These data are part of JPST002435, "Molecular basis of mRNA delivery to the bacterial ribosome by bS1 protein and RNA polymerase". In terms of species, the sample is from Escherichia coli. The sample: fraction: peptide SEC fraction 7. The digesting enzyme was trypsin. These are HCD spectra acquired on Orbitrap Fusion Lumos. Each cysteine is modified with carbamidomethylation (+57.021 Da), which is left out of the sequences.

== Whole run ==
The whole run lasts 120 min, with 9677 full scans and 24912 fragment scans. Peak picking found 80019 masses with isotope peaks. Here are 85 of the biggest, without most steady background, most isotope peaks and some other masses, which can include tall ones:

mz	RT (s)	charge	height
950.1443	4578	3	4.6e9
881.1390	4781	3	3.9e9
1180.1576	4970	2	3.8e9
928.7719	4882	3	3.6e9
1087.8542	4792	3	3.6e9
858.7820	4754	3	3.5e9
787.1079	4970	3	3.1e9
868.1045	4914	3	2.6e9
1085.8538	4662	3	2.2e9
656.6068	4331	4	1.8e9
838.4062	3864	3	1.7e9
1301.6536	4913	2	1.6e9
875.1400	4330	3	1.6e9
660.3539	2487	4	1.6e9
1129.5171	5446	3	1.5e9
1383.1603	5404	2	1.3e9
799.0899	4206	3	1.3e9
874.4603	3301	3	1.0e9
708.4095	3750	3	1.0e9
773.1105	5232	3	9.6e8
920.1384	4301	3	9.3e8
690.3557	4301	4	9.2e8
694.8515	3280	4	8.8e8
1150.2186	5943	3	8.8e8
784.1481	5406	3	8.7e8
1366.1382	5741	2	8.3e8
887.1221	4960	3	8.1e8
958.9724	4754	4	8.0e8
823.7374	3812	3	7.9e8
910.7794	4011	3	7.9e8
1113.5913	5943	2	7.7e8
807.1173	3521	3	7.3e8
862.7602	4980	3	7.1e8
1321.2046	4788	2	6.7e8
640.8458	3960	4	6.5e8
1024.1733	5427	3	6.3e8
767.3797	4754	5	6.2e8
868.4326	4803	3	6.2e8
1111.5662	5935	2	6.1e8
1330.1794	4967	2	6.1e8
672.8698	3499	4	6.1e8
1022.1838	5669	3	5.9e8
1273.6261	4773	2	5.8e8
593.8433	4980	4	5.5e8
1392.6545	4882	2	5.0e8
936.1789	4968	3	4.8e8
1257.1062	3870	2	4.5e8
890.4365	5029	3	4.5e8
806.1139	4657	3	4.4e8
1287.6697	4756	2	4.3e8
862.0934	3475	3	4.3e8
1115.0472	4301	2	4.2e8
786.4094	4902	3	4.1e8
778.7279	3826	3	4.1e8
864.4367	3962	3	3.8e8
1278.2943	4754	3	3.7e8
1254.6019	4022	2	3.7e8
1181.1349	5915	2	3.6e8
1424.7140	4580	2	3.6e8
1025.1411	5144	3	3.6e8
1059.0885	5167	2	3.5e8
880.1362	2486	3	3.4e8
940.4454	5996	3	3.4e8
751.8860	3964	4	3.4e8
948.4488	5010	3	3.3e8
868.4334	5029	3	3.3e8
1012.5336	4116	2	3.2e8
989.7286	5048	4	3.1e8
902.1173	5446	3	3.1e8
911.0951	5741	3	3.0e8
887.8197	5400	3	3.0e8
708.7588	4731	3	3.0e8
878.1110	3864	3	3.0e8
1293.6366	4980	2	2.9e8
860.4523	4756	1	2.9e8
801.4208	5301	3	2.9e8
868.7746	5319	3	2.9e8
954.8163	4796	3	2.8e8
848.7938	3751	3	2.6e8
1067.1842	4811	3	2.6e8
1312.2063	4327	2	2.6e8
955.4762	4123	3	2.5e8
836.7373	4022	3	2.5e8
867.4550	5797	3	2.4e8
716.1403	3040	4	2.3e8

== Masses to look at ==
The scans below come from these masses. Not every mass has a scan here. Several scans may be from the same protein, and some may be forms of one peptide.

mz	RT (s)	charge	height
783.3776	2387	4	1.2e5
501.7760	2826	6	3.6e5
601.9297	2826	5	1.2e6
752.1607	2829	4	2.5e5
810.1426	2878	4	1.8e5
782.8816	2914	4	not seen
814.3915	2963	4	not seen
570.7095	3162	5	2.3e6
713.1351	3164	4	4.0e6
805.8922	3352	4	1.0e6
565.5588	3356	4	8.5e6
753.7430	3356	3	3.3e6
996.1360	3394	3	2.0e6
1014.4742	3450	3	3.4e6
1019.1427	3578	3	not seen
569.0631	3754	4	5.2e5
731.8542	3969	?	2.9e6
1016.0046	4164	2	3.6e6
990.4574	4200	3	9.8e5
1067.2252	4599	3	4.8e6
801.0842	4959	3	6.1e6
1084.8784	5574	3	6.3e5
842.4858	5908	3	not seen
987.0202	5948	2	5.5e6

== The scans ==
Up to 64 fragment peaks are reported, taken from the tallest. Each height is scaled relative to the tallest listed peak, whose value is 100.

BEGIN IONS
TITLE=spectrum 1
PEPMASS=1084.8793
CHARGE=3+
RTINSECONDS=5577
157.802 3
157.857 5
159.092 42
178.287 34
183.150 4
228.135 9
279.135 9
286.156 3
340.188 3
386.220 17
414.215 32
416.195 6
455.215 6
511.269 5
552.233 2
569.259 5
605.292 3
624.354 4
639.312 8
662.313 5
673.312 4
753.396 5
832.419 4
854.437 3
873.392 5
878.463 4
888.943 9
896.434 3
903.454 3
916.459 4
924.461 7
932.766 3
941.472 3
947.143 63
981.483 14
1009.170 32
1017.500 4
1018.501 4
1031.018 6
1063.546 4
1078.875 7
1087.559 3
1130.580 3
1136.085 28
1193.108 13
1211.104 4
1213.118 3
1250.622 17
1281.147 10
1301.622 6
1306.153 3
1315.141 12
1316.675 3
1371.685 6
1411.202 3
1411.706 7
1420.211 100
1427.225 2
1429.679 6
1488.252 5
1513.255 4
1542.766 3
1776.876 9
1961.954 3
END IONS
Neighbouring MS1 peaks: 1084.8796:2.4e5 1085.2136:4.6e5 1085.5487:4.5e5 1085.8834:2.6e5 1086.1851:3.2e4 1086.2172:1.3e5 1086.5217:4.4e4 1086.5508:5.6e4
Call: AGVWPLEDNPLVNAPHIQSELVAEWAHPY
Certainty: confident, 99%
Identified fragments: y2 at 279.135 | y3 at 416.195 | y5 at 673.312 | y7 at 873.392 | y11 at 1301.622 | y12 at 1429.679 | y13 at 1542.766 | y15 at 1776.876 | y15^2+ at 888.943 | y16^2+ at 924.461 | y17 at 1961.954 | y17^2+ at 981.483 | y18^2+ at 1031.018 | y19^2+ at 1087.559 | y20^2+ at 1136.085 | y21^2+ at 1193.108 | y22^2+ at 1250.622 | y23^2+ at 1315.141 | y24^2+ at 1371.685 | y25^2+ at 1420.211 | y26^2+ at 1513.255 | y26^3+ at 1009.170 | b3 at 228.135 | b4 at 414.215 | b5 at 511.269 | b6 at 624.354 | b7 at 753.396 | y25-H2O^2+ at 1411.202 | y25-NH3^2+ at 1411.706 | a4 at 386.220 | precursor-H2O^3+ at 1078.875 | internal-VW at 286.156 | internal-PLE at 340.188 | internal-PLED at 455.215 | internal-PLEDN at 569.259 | immonium W at 159.092

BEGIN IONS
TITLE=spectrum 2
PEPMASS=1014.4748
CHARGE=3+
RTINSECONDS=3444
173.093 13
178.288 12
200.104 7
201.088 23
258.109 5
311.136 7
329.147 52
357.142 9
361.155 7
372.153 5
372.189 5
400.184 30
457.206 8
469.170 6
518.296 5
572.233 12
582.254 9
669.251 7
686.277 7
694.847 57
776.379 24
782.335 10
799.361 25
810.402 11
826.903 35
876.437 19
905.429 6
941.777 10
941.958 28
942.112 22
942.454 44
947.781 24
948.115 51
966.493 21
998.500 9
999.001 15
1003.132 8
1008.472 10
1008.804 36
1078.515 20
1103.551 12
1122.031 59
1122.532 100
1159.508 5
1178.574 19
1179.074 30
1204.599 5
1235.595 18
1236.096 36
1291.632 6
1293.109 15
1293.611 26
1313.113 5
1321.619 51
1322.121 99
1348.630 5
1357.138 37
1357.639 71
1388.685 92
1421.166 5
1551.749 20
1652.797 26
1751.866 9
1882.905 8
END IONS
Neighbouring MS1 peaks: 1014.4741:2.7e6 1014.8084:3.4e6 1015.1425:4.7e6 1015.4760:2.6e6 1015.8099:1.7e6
Call: AEQAGDNLSCIMVTYPSTHGVYEETIR
Certainty: confident, 99%
Identified fragments: y4 at 518.296 | y6 at 810.402 | y8 at 966.493 | y9 at 1103.551 | y10 at 1204.599 | y11 at 1291.632 | y12 at 1388.685 | y12^2+ at 694.847 | y13 at 1551.749 | y13^2+ at 776.379 | y14 at 1652.797 | y14^2+ at 826.903 | y15 at 1751.866 | y15^2+ at 876.437 | y16 at 1882.905 | y16^2+ at 941.958 | y17^2+ at 998.500 | y18^2+ at 1078.515 | y19^2+ at 1122.031 | y20^2+ at 1178.574 | y21^2+ at 1235.595 | y22^2+ at 1293.109 | y23^2+ at 1321.619 | y24^2+ at 1357.138 | y25^2+ at 1421.166 | y25^3+ at 947.781 | b2 at 201.088 | b3 at 329.147 | b4 at 400.184 | b5 at 457.206 | b6 at 572.233 | b7 at 686.277 | b8 at 799.361 | b11 at 1159.508 | y23-NH3^2+ at 1313.113 | y24-NH3^2+ at 1348.630 | b3-H2O at 311.136 | b7-NH3 at 669.251 | b8-NH3 at 782.335 | a2 at 173.093 | a4 at 372.189 | precursor-H2O^3+ at 1008.472 | precursor-NH3^3+ at 1008.804 | internal-QA at 200.104 | internal-EQ at 258.109 | internal-LSC at 361.155 | internal-QAGD at 372.153 | y16^2+ isotope at 942.454 | y25^3+ isotope at 948.115 | y17^2+ isotope at 999.001 | y19^2+ isotope at 1122.532 | y20^2+ isotope at 1179.074 | y21^2+ isotope at 1236.096 | y22^2+ isotope at 1293.611 | y23^2+ isotope at 1322.121 | y24^2+ isotope at 1357.639

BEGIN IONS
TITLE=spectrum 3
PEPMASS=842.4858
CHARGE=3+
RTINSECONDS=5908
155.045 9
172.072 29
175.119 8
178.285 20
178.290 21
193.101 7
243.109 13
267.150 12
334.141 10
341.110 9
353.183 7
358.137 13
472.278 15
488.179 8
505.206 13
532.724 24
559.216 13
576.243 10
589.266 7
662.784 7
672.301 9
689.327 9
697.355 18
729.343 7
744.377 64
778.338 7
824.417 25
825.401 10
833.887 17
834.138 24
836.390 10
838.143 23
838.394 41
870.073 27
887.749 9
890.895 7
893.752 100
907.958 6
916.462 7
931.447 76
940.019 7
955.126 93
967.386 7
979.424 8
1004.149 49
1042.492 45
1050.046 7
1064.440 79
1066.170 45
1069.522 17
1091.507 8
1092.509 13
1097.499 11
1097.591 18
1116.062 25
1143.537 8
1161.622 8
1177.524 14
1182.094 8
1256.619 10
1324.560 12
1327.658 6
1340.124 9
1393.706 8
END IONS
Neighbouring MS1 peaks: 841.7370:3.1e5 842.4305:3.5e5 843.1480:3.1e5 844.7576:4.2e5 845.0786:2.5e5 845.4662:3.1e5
Call: no confident match

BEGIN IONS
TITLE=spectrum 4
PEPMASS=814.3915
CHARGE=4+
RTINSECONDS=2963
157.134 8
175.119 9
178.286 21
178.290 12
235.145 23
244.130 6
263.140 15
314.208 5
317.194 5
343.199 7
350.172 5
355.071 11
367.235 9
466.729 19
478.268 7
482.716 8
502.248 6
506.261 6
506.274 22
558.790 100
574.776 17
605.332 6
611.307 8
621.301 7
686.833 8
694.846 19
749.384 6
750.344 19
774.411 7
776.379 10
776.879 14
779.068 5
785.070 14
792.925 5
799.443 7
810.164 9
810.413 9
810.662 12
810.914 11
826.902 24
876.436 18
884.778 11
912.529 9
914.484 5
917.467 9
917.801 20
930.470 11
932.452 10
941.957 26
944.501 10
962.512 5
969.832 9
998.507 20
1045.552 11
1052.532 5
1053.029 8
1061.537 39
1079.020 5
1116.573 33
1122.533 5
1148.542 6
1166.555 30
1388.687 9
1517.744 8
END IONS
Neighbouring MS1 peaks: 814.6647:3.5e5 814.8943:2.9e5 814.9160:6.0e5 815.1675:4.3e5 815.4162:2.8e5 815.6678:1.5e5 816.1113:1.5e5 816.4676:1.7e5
Call: AKAE(me)QAGDNLSCIMVTYPSTHGVYEETIR
Certainty: unlikely, 25%
Next best: AKAEQAGD(me)NLSCIMVTYPSTHGVYEETIR (unlikely, 10%)
The doubt is over which residue is modified.
Identified fragments, assuming the first: y1 at 175.119 | y12 at 1388.687 | y12^2+ at 694.846 | y13^2+ at 776.379 | y14^2+ at 826.902 | y15^2+ at 876.436 | y16^2+ at 941.957 | y17^2+ at 998.507 | b13^2+ at 686.833 | b5-NH3^2+ at 263.140 | y13^2+ isotope at 776.879

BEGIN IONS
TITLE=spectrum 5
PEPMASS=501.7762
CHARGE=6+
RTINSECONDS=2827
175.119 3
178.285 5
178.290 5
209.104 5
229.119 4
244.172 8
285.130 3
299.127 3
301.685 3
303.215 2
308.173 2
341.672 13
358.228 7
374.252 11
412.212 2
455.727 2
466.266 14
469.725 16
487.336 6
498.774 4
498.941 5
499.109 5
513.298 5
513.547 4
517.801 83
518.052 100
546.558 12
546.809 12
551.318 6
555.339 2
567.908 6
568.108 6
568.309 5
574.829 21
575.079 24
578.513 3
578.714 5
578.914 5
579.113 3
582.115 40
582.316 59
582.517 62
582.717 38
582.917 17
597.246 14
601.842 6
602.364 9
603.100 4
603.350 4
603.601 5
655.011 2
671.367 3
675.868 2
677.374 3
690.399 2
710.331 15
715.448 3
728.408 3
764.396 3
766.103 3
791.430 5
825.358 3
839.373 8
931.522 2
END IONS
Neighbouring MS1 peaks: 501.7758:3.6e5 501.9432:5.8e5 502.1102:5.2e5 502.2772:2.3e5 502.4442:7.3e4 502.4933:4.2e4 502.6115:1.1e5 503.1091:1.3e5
Call: VAHECILDIRPLKEETGISELDIAKR
Certainty: confident, 99%
Identified fragments: y1 at 175.119 | y2 at 303.215 | y3 at 374.252 | y4 at 487.336 | y4^2+ at 244.172 | y5 at 602.364 | y5^2+ at 301.685 | y6 at 715.448 | y6^2+ at 358.228 | y8 at 931.522 | y8^2+ at 466.266 | y10^2+ at 551.318 | y11^2+ at 601.842 | y19^3+ at 728.408 | y20^3+ at 766.103 | b3 at 308.173 | b5 at 597.246 | b5^2+ at 299.127 | b6 at 710.331 | b7^2+ at 412.212 | b8^2+ at 469.725 | b20^3+ at 764.396 | precursor-H2O^6+ at 498.774 | precursor-NH3^6+ at 498.941 | precursor-NH3^6+ isotope at 499.109

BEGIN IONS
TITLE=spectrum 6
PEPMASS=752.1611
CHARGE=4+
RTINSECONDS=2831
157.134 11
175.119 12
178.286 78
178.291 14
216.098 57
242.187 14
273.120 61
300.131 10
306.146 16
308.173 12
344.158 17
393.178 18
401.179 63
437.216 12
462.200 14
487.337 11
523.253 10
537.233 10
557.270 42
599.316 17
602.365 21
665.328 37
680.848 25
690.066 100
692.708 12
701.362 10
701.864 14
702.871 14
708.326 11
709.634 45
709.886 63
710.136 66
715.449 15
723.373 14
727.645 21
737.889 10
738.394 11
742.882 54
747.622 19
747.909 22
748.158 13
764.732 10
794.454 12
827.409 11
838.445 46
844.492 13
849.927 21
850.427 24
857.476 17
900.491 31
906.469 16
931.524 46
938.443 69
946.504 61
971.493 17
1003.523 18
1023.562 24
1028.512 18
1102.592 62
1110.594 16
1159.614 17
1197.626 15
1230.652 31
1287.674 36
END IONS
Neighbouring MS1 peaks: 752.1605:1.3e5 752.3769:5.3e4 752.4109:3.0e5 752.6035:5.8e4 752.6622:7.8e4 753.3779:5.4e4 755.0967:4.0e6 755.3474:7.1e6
Same neutral mass as scan 5, in a different charge state and at about the same time. The peaks in common include that scan's b3, y1, y4, y5, y6 and y8.
Call: VAHECILDIRPLKEETGISELDIAKR
Certainty: probable, 90%
Identified fragments: y1 at 175.119 | y4 at 487.337 | y5 at 602.365 | y6 at 715.449 | y7 at 844.492 | y8 at 931.524 | y18^3+ at 690.066 | y24^4+ at 709.634 | b3 at 308.173 | b4 at 437.216 | b8 at 938.443 | precursor-NH3^4+ at 747.909 | y24^4+ isotope at 709.886 | y24^4+ 2nd isotope at 710.136 | precursor-NH3^4+ isotope at 748.158

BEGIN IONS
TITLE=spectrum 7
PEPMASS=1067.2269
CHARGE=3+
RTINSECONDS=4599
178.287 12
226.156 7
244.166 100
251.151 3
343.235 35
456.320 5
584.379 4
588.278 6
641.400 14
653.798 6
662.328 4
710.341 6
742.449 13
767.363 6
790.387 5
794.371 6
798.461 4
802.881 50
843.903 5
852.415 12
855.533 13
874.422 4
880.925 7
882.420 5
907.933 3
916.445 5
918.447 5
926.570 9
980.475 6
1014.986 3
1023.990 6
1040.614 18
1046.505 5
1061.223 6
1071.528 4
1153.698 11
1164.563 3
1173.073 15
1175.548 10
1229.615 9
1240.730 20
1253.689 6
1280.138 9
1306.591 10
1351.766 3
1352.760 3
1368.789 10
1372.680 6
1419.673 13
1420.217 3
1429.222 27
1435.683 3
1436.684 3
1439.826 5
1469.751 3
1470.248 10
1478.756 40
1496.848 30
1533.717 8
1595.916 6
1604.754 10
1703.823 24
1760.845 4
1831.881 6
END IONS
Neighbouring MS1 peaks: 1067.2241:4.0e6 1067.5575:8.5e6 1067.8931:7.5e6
Call: HIGPDAAQQQEMLNAVGAQSLNALTGQIVPK
Certainty: confident, 99%
Identified fragments: y2 at 244.166 | y3 at 343.235 | y4 at 456.320 | y5 at 584.379 | y6 at 641.400 | y7 at 742.449 | y8 at 855.533 | y9 at 926.570 | y10 at 1040.614 | y11 at 1153.698 | y12 at 1240.730 | y13 at 1368.789 | y14 at 1439.826 | y15 at 1496.848 | y16 at 1595.916 | y16^2+ at 798.461 | b2 at 251.151 | b7 at 662.328 | b8 at 790.387 | b9 at 918.447 | b10 at 1046.505 | b11 at 1175.548 | b11^2+ at 588.278 | b12 at 1306.591 | b12^2+ at 653.798 | b13 at 1419.673 | b13^2+ at 710.341 | b14 at 1533.717 | b14^2+ at 767.363 | b15 at 1604.754 | b15^2+ at 802.881 | b16 at 1703.823 | b16^2+ at 852.415 | b17 at 1760.845 | b17^2+ at 880.925 | b18 at 1831.881 | b18^2+ at 916.445 | b19^2+ at 980.475 | b20^2+ at 1023.990 | b23^2+ at 1173.073 | b24^2+ at 1229.615 | b25^2+ at 1280.138 | b27^2+ at 1372.680 | b28^2+ at 1429.222 | b29^2+ at 1478.756 | y2-H2O at 226.156 | y13-NH3 at 1351.766 | b15-NH3^2+ at 794.371 | b16-NH3^2+ at 843.903 | b18-NH3^2+ at 907.933 | b20-H2O^2+ at 1014.986 | b21-H2O^2+ at 1071.528 | b23-NH3^2+ at 1164.563 | b28-H2O^2+ at 1420.217 | b29-H2O^2+ at 1469.751 | b29-NH3^2+ at 1470.248 | precursor-H2O^3+ at 1061.223 | y13-NH3 isotope at 1352.760

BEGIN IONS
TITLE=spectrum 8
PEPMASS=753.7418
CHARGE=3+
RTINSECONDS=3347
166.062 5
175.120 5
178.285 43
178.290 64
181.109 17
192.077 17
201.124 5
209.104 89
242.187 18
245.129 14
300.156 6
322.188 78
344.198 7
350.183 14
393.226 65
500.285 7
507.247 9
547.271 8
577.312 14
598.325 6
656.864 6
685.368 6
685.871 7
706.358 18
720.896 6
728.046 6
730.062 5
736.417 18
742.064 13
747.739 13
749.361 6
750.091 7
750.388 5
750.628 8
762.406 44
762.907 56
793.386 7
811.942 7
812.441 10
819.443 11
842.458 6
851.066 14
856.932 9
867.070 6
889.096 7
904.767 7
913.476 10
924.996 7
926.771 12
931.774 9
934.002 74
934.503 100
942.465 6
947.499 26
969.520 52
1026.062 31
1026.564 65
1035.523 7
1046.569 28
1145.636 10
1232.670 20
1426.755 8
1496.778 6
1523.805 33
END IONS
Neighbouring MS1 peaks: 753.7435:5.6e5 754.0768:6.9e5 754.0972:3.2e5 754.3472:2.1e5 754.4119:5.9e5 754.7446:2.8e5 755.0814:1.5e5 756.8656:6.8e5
Call: AHLAPFVPGHSVVQIEGMLTR
Certainty: confident, 99%
Identified fragments: y1 at 175.120 | y5 at 577.312 | y6 at 706.358 | y7 at 819.443 | y8 at 947.499 | y9 at 1046.569 | y10 at 1145.636 | y11 at 1232.670 | y12^2+ at 685.368 | y13 at 1426.755 | y14 at 1523.805 | y14^2+ at 762.406 | y15^2+ at 811.942 | y17^2+ at 934.002 | y18^2+ at 969.520 | y19^2+ at 1026.062 | y20^3+ at 730.062 | b2 at 209.104 | b3 at 322.188 | b4 at 393.226 | b7 at 736.417 | b13^2+ at 656.864 | b14^2+ at 720.896 | y17-H2O^2+ at 924.996 | b12-H2O^2+ at 598.325 | a2 at 181.109 | precursor-H2O^3+ at 747.739 | internal-PF at 245.129 | internal-IEG at 300.156 | internal-PFV at 344.198 | y12^2+ isotope at 685.871 | y14^2+ isotope at 762.907 | y15^2+ isotope at 812.441 | y17^2+ isotope at 934.503 | y19^2+ isotope at 1026.564

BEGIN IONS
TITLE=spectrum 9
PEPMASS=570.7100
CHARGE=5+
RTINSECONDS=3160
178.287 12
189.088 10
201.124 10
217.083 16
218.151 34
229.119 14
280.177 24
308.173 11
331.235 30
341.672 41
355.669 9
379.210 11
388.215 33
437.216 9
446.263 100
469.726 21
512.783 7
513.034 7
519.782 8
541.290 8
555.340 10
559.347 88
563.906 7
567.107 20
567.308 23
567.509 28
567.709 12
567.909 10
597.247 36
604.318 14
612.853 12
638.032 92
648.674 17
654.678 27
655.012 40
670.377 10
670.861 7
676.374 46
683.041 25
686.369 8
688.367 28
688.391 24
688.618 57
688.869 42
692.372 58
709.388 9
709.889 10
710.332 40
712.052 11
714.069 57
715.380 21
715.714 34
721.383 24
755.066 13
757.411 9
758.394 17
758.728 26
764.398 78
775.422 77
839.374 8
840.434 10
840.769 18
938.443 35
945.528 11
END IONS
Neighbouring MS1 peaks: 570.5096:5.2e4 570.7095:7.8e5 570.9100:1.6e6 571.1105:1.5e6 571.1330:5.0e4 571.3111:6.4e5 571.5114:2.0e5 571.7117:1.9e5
Against scan 5, the neutral mass is about 156.10 Da lighter. Shared peaks include scan 5's b3, b5, b6, b8^2+ and b20^3+. Moved by the same mass, divided by the ion's charge: that scan's y3 to 218.151 (y2 here), y4 to 331.235 (y3 here), y5 to 446.263 (y4 here), y6 to 559.347 (y5 here), y6^2+ to 280.177 (y5^2+ here).
Call: VAHECILDIRPLKEETGISELDIAK
Certainty: confident, 99%
Identified fragments: y2 at 218.151 | y3 at 331.235 | y4 at 446.263 | y5 at 559.347 | y5^2+ at 280.177 | y6 at 688.391 | y7 at 775.422 | y7^2+ at 388.215 | y9 at 945.528 | y17^3+ at 638.032 | y18^3+ at 676.374 | y19^3+ at 714.069 | b3 at 308.173 | b4 at 437.216 | b5 at 597.247 | b6 at 710.332 | b6^2+ at 355.669 | b8 at 938.443 | b8^2+ at 469.726 | b10^2+ at 604.318 | b12^2+ at 709.388 | b17^3+ at 654.678 | b18^3+ at 692.372 | b19^3+ at 721.383 | b20^3+ at 764.398 | b22^3+ at 840.434 | y2-NH3 at 201.124 | y6-H2O at 670.377 | y7-H2O at 757.411 | y7-NH3 at 758.394 | y7-H2O^2+ at 379.210 | precursor-H2O^5+ at 567.107 | precursor-NH3^5+ at 567.308 | internal-SE-CO at 189.088 | internal-SE at 217.083 | internal-LD at 229.119 | precursor-NH3^5+ isotope at 567.509 | precursor-NH3^5+ 2nd isotope at 567.709 | precursor-NH3^5+ 3rd isotope at 567.909 | b17^3+ isotope at 655.012 | b12^2+ isotope at 709.889 | b22^3+ isotope at 840.769

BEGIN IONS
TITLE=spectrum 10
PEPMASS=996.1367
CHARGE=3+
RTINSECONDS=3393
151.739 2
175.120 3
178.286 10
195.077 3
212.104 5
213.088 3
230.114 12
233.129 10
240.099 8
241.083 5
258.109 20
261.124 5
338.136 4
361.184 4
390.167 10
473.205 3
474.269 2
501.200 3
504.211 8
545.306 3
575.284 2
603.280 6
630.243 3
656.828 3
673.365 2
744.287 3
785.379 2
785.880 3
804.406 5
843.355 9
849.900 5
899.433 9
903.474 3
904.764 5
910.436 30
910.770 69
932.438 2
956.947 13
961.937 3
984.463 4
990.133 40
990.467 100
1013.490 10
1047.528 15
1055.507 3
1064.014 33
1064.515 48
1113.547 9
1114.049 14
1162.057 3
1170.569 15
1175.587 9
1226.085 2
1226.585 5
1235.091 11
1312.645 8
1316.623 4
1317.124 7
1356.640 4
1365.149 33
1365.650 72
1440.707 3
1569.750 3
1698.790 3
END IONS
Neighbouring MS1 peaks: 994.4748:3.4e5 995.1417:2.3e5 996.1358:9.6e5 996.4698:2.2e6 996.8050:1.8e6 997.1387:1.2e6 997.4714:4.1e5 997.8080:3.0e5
Call: QEPYENVTLDVEEQHQGSVMQALGER
Certainty: confident, 99%
Identified fragments: y1 at 175.120 | y3 at 361.184 | y4 at 474.269 | y5 at 545.306 | y6 at 673.365 | y7 at 804.406 | y8 at 903.474 | y10 at 1047.528 | y11 at 1175.587 | y12 at 1312.645 | y12^2+ at 656.828 | y13 at 1440.707 | y14 at 1569.750 | y14^2+ at 785.379 | y15 at 1698.790 | y15^2+ at 849.900 | y16^2+ at 899.433 | y17^2+ at 956.947 | y18^2+ at 1013.490 | y19^2+ at 1064.014 | y20^2+ at 1113.547 | y21^2+ at 1170.569 | y22^2+ at 1235.091 | y23^2+ at 1316.623 | y24^2+ at 1365.149 | y24^3+ at 910.436 | b2 at 258.109 | y19-NH3^2+ at 1055.507 | y21-NH3^2+ at 1162.057 | y22-H2O^2+ at 1226.085 | y22-NH3^2+ at 1226.585 | y24-NH3^2+ at 1356.640 | b2-H2O at 240.099 | b2-NH3 at 241.083 | b3-NH3 at 338.136 | b4-NH3 at 501.200 | b5-NH3 at 630.243 | b6-NH3 at 744.287 | b7-NH3 at 843.355 | a2 at 230.114 | precursor-H2O^3+ at 990.133 | precursor-NH3^3+ at 990.467 | internal-PY-CO at 233.129 | internal-PY at 261.124 | internal-EPY at 390.167 | internal-PYEN at 504.211 | internal-PYENV at 603.280 | y14^2+ isotope at 785.880 | y24^3+ isotope at 910.770 | y19^2+ isotope at 1064.515 | y20^2+ isotope at 1114.049 | y23^2+ isotope at 1317.124 | y24^2+ isotope at 1365.650

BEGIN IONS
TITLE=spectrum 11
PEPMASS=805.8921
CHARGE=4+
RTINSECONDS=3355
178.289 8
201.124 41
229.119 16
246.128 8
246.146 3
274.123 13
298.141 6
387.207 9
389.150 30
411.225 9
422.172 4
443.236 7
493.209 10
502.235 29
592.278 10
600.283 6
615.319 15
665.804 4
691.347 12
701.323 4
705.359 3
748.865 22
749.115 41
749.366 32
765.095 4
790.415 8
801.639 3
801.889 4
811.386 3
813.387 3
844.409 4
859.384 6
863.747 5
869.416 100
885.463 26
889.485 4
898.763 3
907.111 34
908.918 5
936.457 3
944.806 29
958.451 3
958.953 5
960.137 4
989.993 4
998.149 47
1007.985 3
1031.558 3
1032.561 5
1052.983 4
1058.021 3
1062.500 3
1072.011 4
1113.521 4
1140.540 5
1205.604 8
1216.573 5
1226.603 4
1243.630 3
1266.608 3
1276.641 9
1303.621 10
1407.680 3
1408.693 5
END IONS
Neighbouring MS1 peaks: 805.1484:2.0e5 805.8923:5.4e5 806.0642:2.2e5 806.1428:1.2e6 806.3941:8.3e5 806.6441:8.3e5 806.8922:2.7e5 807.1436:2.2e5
Call: DICLIPASAHGTNPASAHMAGMQVVVVACDK
Certainty: confident, 99%
Identified fragments: y3 at 422.172 | y4 at 493.209 | y5 at 592.278 | y6 at 691.347 | y7 at 790.415 | y8 at 889.485 | y11 at 1205.604 | y12 at 1276.641 | y13 at 1407.680 | y21^2+ at 1072.011 | y22^2+ at 1140.540 | y24^3+ at 813.387 | y26^2+ at 1303.621 | y26^3+ at 869.416 | y27^3+ at 907.111 | y28^3+ at 944.806 | y29^3+ at 998.149 | y29^4+ at 748.865 | b2 at 229.119 | b3 at 389.150 | b4 at 502.235 | b5 at 615.319 | a2 at 201.124 | precursor-NH3^4+ at 801.639 | internal-IC-CO at 246.128 | internal-IC at 274.123 | internal-ICL at 387.207 | y29^4+ isotope at 749.115 | y29^4+ 2nd isotope at 749.366 | precursor-NH3^4+ isotope at 801.889 | y13 isotope at 1408.693

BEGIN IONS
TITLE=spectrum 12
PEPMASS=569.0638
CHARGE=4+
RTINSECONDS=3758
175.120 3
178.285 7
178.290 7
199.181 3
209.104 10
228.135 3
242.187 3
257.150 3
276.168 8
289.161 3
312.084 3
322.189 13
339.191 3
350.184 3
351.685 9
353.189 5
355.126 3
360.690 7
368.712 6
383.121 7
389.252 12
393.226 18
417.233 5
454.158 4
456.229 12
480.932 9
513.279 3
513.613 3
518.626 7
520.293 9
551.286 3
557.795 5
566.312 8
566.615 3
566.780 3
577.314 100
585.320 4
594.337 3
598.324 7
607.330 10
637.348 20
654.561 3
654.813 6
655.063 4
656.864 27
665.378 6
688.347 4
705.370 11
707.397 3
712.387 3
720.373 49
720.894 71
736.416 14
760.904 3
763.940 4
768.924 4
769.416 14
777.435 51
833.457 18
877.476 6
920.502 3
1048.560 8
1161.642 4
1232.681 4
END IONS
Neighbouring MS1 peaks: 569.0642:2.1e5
Against scan 8, this peptide measures about 14.02 Da heavier. Shared peaks include scan 8's b2, b3, b4, b7, b13^2+, b14^2+, y1 and y5. Moved by the same mass, divided by the ion's charge: that scan's y6 to 720.373, y14^2+ to 769.416.
Call: AHLAPFVPGHSVVQIE(me)GMLTR
Certainty: probable, 90%
Identified fragments: y1 at 175.120 | y2 at 276.168 | y3 at 389.252 | y4 at 520.293 | y5 at 577.314 | y5^2+ at 289.161 | y6 at 720.373 | y6^2+ at 360.690 | y14^2+ at 769.416 | y14^3+ at 513.279 | b2 at 209.104 | b3 at 322.189 | b4 at 393.226 | b6 at 637.348 | b7 at 736.416 | b7^2+ at 368.712 | b11^2+ at 557.795 | b12^2+ at 607.330 | b13^2+ at 656.864 | b14^2+ at 720.894 | b14^3+ at 480.932 | b15^2+ at 777.435 | b15^3+ at 518.626 | b16^3+ at 566.312 | b17^2+ at 877.476 | b17^3+ at 585.320 | y6-H2O^2+ at 351.685 | y14-NH3^2+ at 760.904 | b12-H2O^2+ at 598.324 | b14-NH3^2+ at 712.387 | b15-NH3^2+ at 768.924 | internal-VQ at 228.135 | internal-IE(me) at 257.150 | y14^3+ isotope at 513.613

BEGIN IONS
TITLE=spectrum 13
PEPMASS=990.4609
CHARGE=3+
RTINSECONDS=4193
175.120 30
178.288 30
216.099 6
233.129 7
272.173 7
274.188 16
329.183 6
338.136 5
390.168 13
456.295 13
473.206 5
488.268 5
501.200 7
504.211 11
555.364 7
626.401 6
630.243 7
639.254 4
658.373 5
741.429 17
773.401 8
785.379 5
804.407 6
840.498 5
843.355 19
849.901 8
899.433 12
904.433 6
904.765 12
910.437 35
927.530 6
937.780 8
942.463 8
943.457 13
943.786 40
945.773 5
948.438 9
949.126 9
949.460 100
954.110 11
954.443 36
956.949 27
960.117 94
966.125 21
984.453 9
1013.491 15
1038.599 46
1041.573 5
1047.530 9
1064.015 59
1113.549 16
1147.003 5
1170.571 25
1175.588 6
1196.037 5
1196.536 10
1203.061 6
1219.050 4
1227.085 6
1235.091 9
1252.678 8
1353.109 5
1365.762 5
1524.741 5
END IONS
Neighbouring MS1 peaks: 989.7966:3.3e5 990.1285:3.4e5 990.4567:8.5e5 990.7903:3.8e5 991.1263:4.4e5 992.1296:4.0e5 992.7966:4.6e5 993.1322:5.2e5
Relative to scan 10, this peptide measures about 17.03 Da lighter. Shared peaks include scan 10's y16^2+, y17^2+, y18^2+, y19^2+, y20^2+, y21^2+, y22^2+ and y24^3+.
Call: (pyro)-QEPYENVTLDVEEQHQGSVMQALGER
Certainty: confident, 99%
Identified fragments: y1 at 175.120 | y7 at 804.407 | y10 at 1047.530 | y11 at 1175.588 | y14^2+ at 785.379 | y15^2+ at 849.901 | y16^2+ at 899.433 | y17^2+ at 956.949 | y18^2+ at 1013.491 | y19^2+ at 1064.015 | y20^2+ at 1113.549 | y21^2+ at 1170.571 | y22^2+ at 1235.091 | y24^3+ at 910.437 | b3 at 338.136 | b4 at 501.200 | b5 at 630.243 | b7 at 843.355 | y17-NH3^2+ at 948.438 | a4 at 473.206 | precursor-H2O^3+ at 984.453 | internal-EPY at 390.168 | internal-PYEN at 504.211

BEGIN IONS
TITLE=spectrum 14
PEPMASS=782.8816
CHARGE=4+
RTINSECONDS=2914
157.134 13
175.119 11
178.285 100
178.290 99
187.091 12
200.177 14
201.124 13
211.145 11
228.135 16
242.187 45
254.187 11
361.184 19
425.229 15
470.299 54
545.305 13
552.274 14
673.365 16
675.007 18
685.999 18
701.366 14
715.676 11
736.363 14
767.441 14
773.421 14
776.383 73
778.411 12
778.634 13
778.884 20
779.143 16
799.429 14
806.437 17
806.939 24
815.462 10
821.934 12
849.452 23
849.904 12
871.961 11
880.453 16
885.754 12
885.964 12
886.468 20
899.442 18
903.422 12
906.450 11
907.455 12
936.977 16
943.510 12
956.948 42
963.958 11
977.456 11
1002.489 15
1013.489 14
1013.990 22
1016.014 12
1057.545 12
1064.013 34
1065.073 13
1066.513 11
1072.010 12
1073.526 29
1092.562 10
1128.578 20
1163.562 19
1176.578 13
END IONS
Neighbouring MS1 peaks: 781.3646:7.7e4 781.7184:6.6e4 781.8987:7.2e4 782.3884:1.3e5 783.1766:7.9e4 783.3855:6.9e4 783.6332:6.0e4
Call: KQEPYE(me)NVTLDVEEQHQGSVMQALGER
Certainty: unlikely, 20%
Next best: KQE(me)PYENVTLDVEEQHQGSVMQALGER (unlikely, 20%)
The doubt is over which residue is modified.
Identified fragments, assuming the first: y1 at 175.119 | y3 at 361.184 | y5 at 545.305 | y6 at 673.365 | y15^2+ at 849.904 | y16^2+ at 899.442 | y17^2+ at 956.948 | y18^2+ at 1013.489 | y19^2+ at 1064.013 | b7 at 903.422 | b8 at 1002.489 | b9^2+ at 552.274 | b16^2+ at 977.456 | b23^3+ at 885.754 | y18^2+ isotope at 1013.990

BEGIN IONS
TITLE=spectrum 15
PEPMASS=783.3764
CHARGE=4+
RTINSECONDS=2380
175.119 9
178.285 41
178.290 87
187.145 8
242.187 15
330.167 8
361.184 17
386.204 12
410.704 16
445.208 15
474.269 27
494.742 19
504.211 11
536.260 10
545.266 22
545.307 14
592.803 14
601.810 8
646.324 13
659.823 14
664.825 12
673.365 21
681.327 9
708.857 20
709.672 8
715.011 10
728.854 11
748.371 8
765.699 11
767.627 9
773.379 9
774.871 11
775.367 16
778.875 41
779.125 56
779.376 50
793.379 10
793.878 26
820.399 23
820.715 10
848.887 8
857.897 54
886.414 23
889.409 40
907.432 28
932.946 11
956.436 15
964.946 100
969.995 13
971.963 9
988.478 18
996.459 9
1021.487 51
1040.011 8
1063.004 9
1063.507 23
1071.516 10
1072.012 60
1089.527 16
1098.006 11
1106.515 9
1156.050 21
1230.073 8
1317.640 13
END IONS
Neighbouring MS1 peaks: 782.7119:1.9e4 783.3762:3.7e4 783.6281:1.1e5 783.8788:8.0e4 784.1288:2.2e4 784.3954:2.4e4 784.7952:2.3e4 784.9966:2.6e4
Compared with scan 10, the neutral mass is about 144.09 Da heavier. Recurring here: that scan's y1, y3, y4, y5 and y6.
Call: KQEPYENVTLDVEEQHQGSVM(ox)QALGER
Certainty: confident, 99%
Identified fragments: y1 at 175.119 | y3 at 361.184 | y4 at 474.269 | y5 at 545.307 | y6 at 673.365 | y7 at 820.399 | y7^2+ at 410.704 | y12^2+ at 664.825 | y13^2+ at 728.854 | y14^2+ at 793.379 | y15^2+ at 857.897 | y16^2+ at 907.432 | y17^2+ at 964.946 | y18^2+ at 1021.487 | y18^3+ at 681.327 | y19^2+ at 1072.012 | y19^3+ at 715.011 | b3 at 386.204 | b5 at 646.324 | b6 at 775.367 | b7 at 889.409 | b7^2+ at 445.208 | b8 at 988.478 | b8^2+ at 494.742 | b9 at 1089.527 | b9^2+ at 545.266 | b10^2+ at 601.810 | b11 at 1317.640 | b12^2+ at 708.857 | b13^2+ at 773.379 | b18^2+ at 1063.004 | b19^2+ at 1106.515 | b20^2+ at 1156.050 | b23^3+ at 886.414 | y15-H2O^2+ at 848.887 | y17-CH4SO^2+ at 932.946 | y17-NH3^2+ at 956.436 | y19-CH4SO^2+ at 1040.011 | b9-H2O at 1071.516 | b9-H2O^2+ at 536.260 | b10-H2O^2+ at 592.803 | b19-NH3^2+ at 1098.006 | precursor-H2O^4+ at 778.875 | precursor-NH3^4+ at 779.125 | internal-TLD at 330.167 | internal-PYEN at 504.211 | precursor-NH3^4+ isotope at 779.376

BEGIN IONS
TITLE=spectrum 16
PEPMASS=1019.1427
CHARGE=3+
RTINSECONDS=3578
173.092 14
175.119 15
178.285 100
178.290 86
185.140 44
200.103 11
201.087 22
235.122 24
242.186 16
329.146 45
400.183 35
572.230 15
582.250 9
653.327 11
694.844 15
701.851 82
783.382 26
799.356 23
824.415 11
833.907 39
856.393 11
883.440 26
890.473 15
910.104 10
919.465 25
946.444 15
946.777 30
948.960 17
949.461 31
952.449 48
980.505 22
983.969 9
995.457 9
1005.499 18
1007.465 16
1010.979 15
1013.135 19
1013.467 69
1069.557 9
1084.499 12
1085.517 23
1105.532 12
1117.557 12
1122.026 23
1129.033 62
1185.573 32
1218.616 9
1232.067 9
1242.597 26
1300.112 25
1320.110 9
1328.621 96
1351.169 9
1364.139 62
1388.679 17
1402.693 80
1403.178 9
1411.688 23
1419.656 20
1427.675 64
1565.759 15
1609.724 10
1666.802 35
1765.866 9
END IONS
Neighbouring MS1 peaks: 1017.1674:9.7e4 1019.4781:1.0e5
Call: AEQAGDNLSCIMVTYPSTHGVYE(me)ETIR
Certainty: possible, 45%
Next best: AEQAGDNLSCIMVTYPSTHGVYEE(me)TIR (possible, 45%)
The doubt is over which residue is modified.
Identified fragments, assuming the first: y1 at 175.119 | y6 at 824.415 | y8 at 980.505 | y9 at 1117.557 | y10 at 1218.616 | y11^2+ at 653.327 | y12 at 1402.693 | y12^2+ at 701.851 | y13 at 1565.759 | y13^2+ at 783.382 | y14 at 1666.802 | y14^2+ at 833.907 | y15 at 1765.866 | y15^2+ at 883.440 | y16^2+ at 948.960 | y17^2+ at 1005.499 | y18^2+ at 1085.517 | y19^2+ at 1129.033 | y20^2+ at 1185.573 | y21^2+ at 1242.597 | y22^2+ at 1300.112 | y23^2+ at 1328.621 | y24^2+ at 1364.139 | y25^3+ at 952.449 | y26^3+ at 995.457 | b2 at 201.087 | b3 at 329.146 | b4 at 400.183 | b6 at 572.230 | b8 at 799.356 | y23-NH3^2+ at 1320.110 | y25-NH3^2+ at 1419.656 | a2 at 173.092 | precursor-H2O^3+ at 1013.135 | precursor-NH3^3+ at 1013.467 | internal-QA at 200.103 | y16^2+ isotope at 949.461

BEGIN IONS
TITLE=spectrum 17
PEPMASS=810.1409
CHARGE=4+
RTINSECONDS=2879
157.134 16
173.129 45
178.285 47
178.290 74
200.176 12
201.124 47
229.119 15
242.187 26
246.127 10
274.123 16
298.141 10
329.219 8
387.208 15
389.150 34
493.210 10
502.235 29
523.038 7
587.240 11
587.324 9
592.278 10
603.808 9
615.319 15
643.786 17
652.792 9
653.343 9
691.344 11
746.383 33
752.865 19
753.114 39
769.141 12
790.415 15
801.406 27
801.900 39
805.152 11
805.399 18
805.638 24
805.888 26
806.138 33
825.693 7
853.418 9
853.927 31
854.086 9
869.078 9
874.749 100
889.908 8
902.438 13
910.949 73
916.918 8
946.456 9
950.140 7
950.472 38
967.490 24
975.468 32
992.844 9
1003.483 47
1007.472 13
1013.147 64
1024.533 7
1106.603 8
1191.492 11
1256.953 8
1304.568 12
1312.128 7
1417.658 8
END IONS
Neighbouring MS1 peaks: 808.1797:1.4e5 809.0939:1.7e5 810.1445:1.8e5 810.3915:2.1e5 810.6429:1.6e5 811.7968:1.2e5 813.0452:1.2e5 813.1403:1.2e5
Call: DICLIPASAHGTNPASAHM(ox)AGMQVVVVACDK picked at isotope +1
Certainty: likely, 80%
Identified fragments: y4 at 493.210 | y5 at 592.278 | y6 at 691.344 | y7 at 790.415 | y26^3+ at 874.749 | y28^3+ at 950.140 | y29^3+ at 1003.483 | y29^4+ at 752.865 | b2 at 229.119 | b3 at 389.150 | b4 at 502.235 | b5 at 615.319 | b20-H2O^2+ at 1007.472 | a2 at 201.124 | a5 at 587.324 | precursor-NH3^4+ at 805.638 | internal-ICL at 387.208 | y29^4+ isotope at 753.114 | precursor-NH3^4+ isotope at 805.888 | precursor-NH3^4+ 2nd isotope at 806.138 | y28^3+ isotope at 950.472

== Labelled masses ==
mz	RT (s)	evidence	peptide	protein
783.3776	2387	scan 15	KQEPYENVTLDVEEQHQGSVM(ox)QALGER	bipA
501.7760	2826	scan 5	VAHECILDIRPLKEETGISELDIAKR	gcvP
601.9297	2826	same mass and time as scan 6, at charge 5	VAHECILDIRPLKEETGISELDIAKR	gcvP
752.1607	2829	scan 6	VAHECILDIRPLKEETGISELDIAKR	gcvP
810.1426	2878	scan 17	DICLIPASAHGTNPASAHM(ox)AGMQVVVVACDK picked at isotope +1 (uncertain)	gcvP, if the peptide is right
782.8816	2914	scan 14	KQEPYE(me)NVTLDVEEQHQGSVMQALGER (only a guess)	bipA, if the peptide is right
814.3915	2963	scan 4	AKAE(me)QAGDNLSCIMVTYPSTHGVYEETIR (only a guess)	gcvP, if the peptide is right
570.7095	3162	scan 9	VAHECILDIRPLKEETGISELDIAK	gcvP
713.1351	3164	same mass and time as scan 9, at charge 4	VAHECILDIRPLKEETGISELDIAK	gcvP
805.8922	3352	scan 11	DICLIPASAHGTNPASAHMAGMQVVVVACDK	gcvP
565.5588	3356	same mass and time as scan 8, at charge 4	AHLAPFVPGHSVVQIEGMLTR	gcvP
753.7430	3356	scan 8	AHLAPFVPGHSVVQIEGMLTR	gcvP
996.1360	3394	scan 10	QEPYENVTLDVEEQHQGSVMQALGER	bipA
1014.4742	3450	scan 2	AEQAGDNLSCIMVTYPSTHGVYEETIR	gcvP
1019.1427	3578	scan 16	AEQAGDNLSCIMVTYPSTHGVYE(me)ETIR (site uncertain)	gcvP
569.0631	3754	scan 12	AHLAPFVPGHSVVQIE(me)GMLTR	gcvP
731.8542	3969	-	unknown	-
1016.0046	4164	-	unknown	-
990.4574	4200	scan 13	(pyro)-QEPYENVTLDVEEQHQGSVMQALGER	bipA
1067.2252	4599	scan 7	HIGPDAAQQQEMLNAVGAQSLNALTGQIVPK	gcvP
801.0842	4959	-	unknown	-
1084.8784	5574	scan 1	AGVWPLEDNPLVNAPHIQSELVAEWAHPY	gcvP
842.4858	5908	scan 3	unknown	-
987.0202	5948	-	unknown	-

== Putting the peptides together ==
- Scans 1, 2, 5, 6, 7, 8, 9, 11, 12 and 16: 7 peptides of Glycine dehydrogenase (decarboxylating) (gcvP, P33195). These scans cover residues 18-48, 596-626, 639-665, 728-748, 811-836 and 887-915 of its 957 residues. Scans 4 and 17 may belong here too.
- Scans 10, 13 and 15: 2 peptides of Large ribosomal subunit assembly factor BipA (bipA, P0A3B3). These scans cover residues 396-422 of its 607 residues. Scan 14 may belong here too.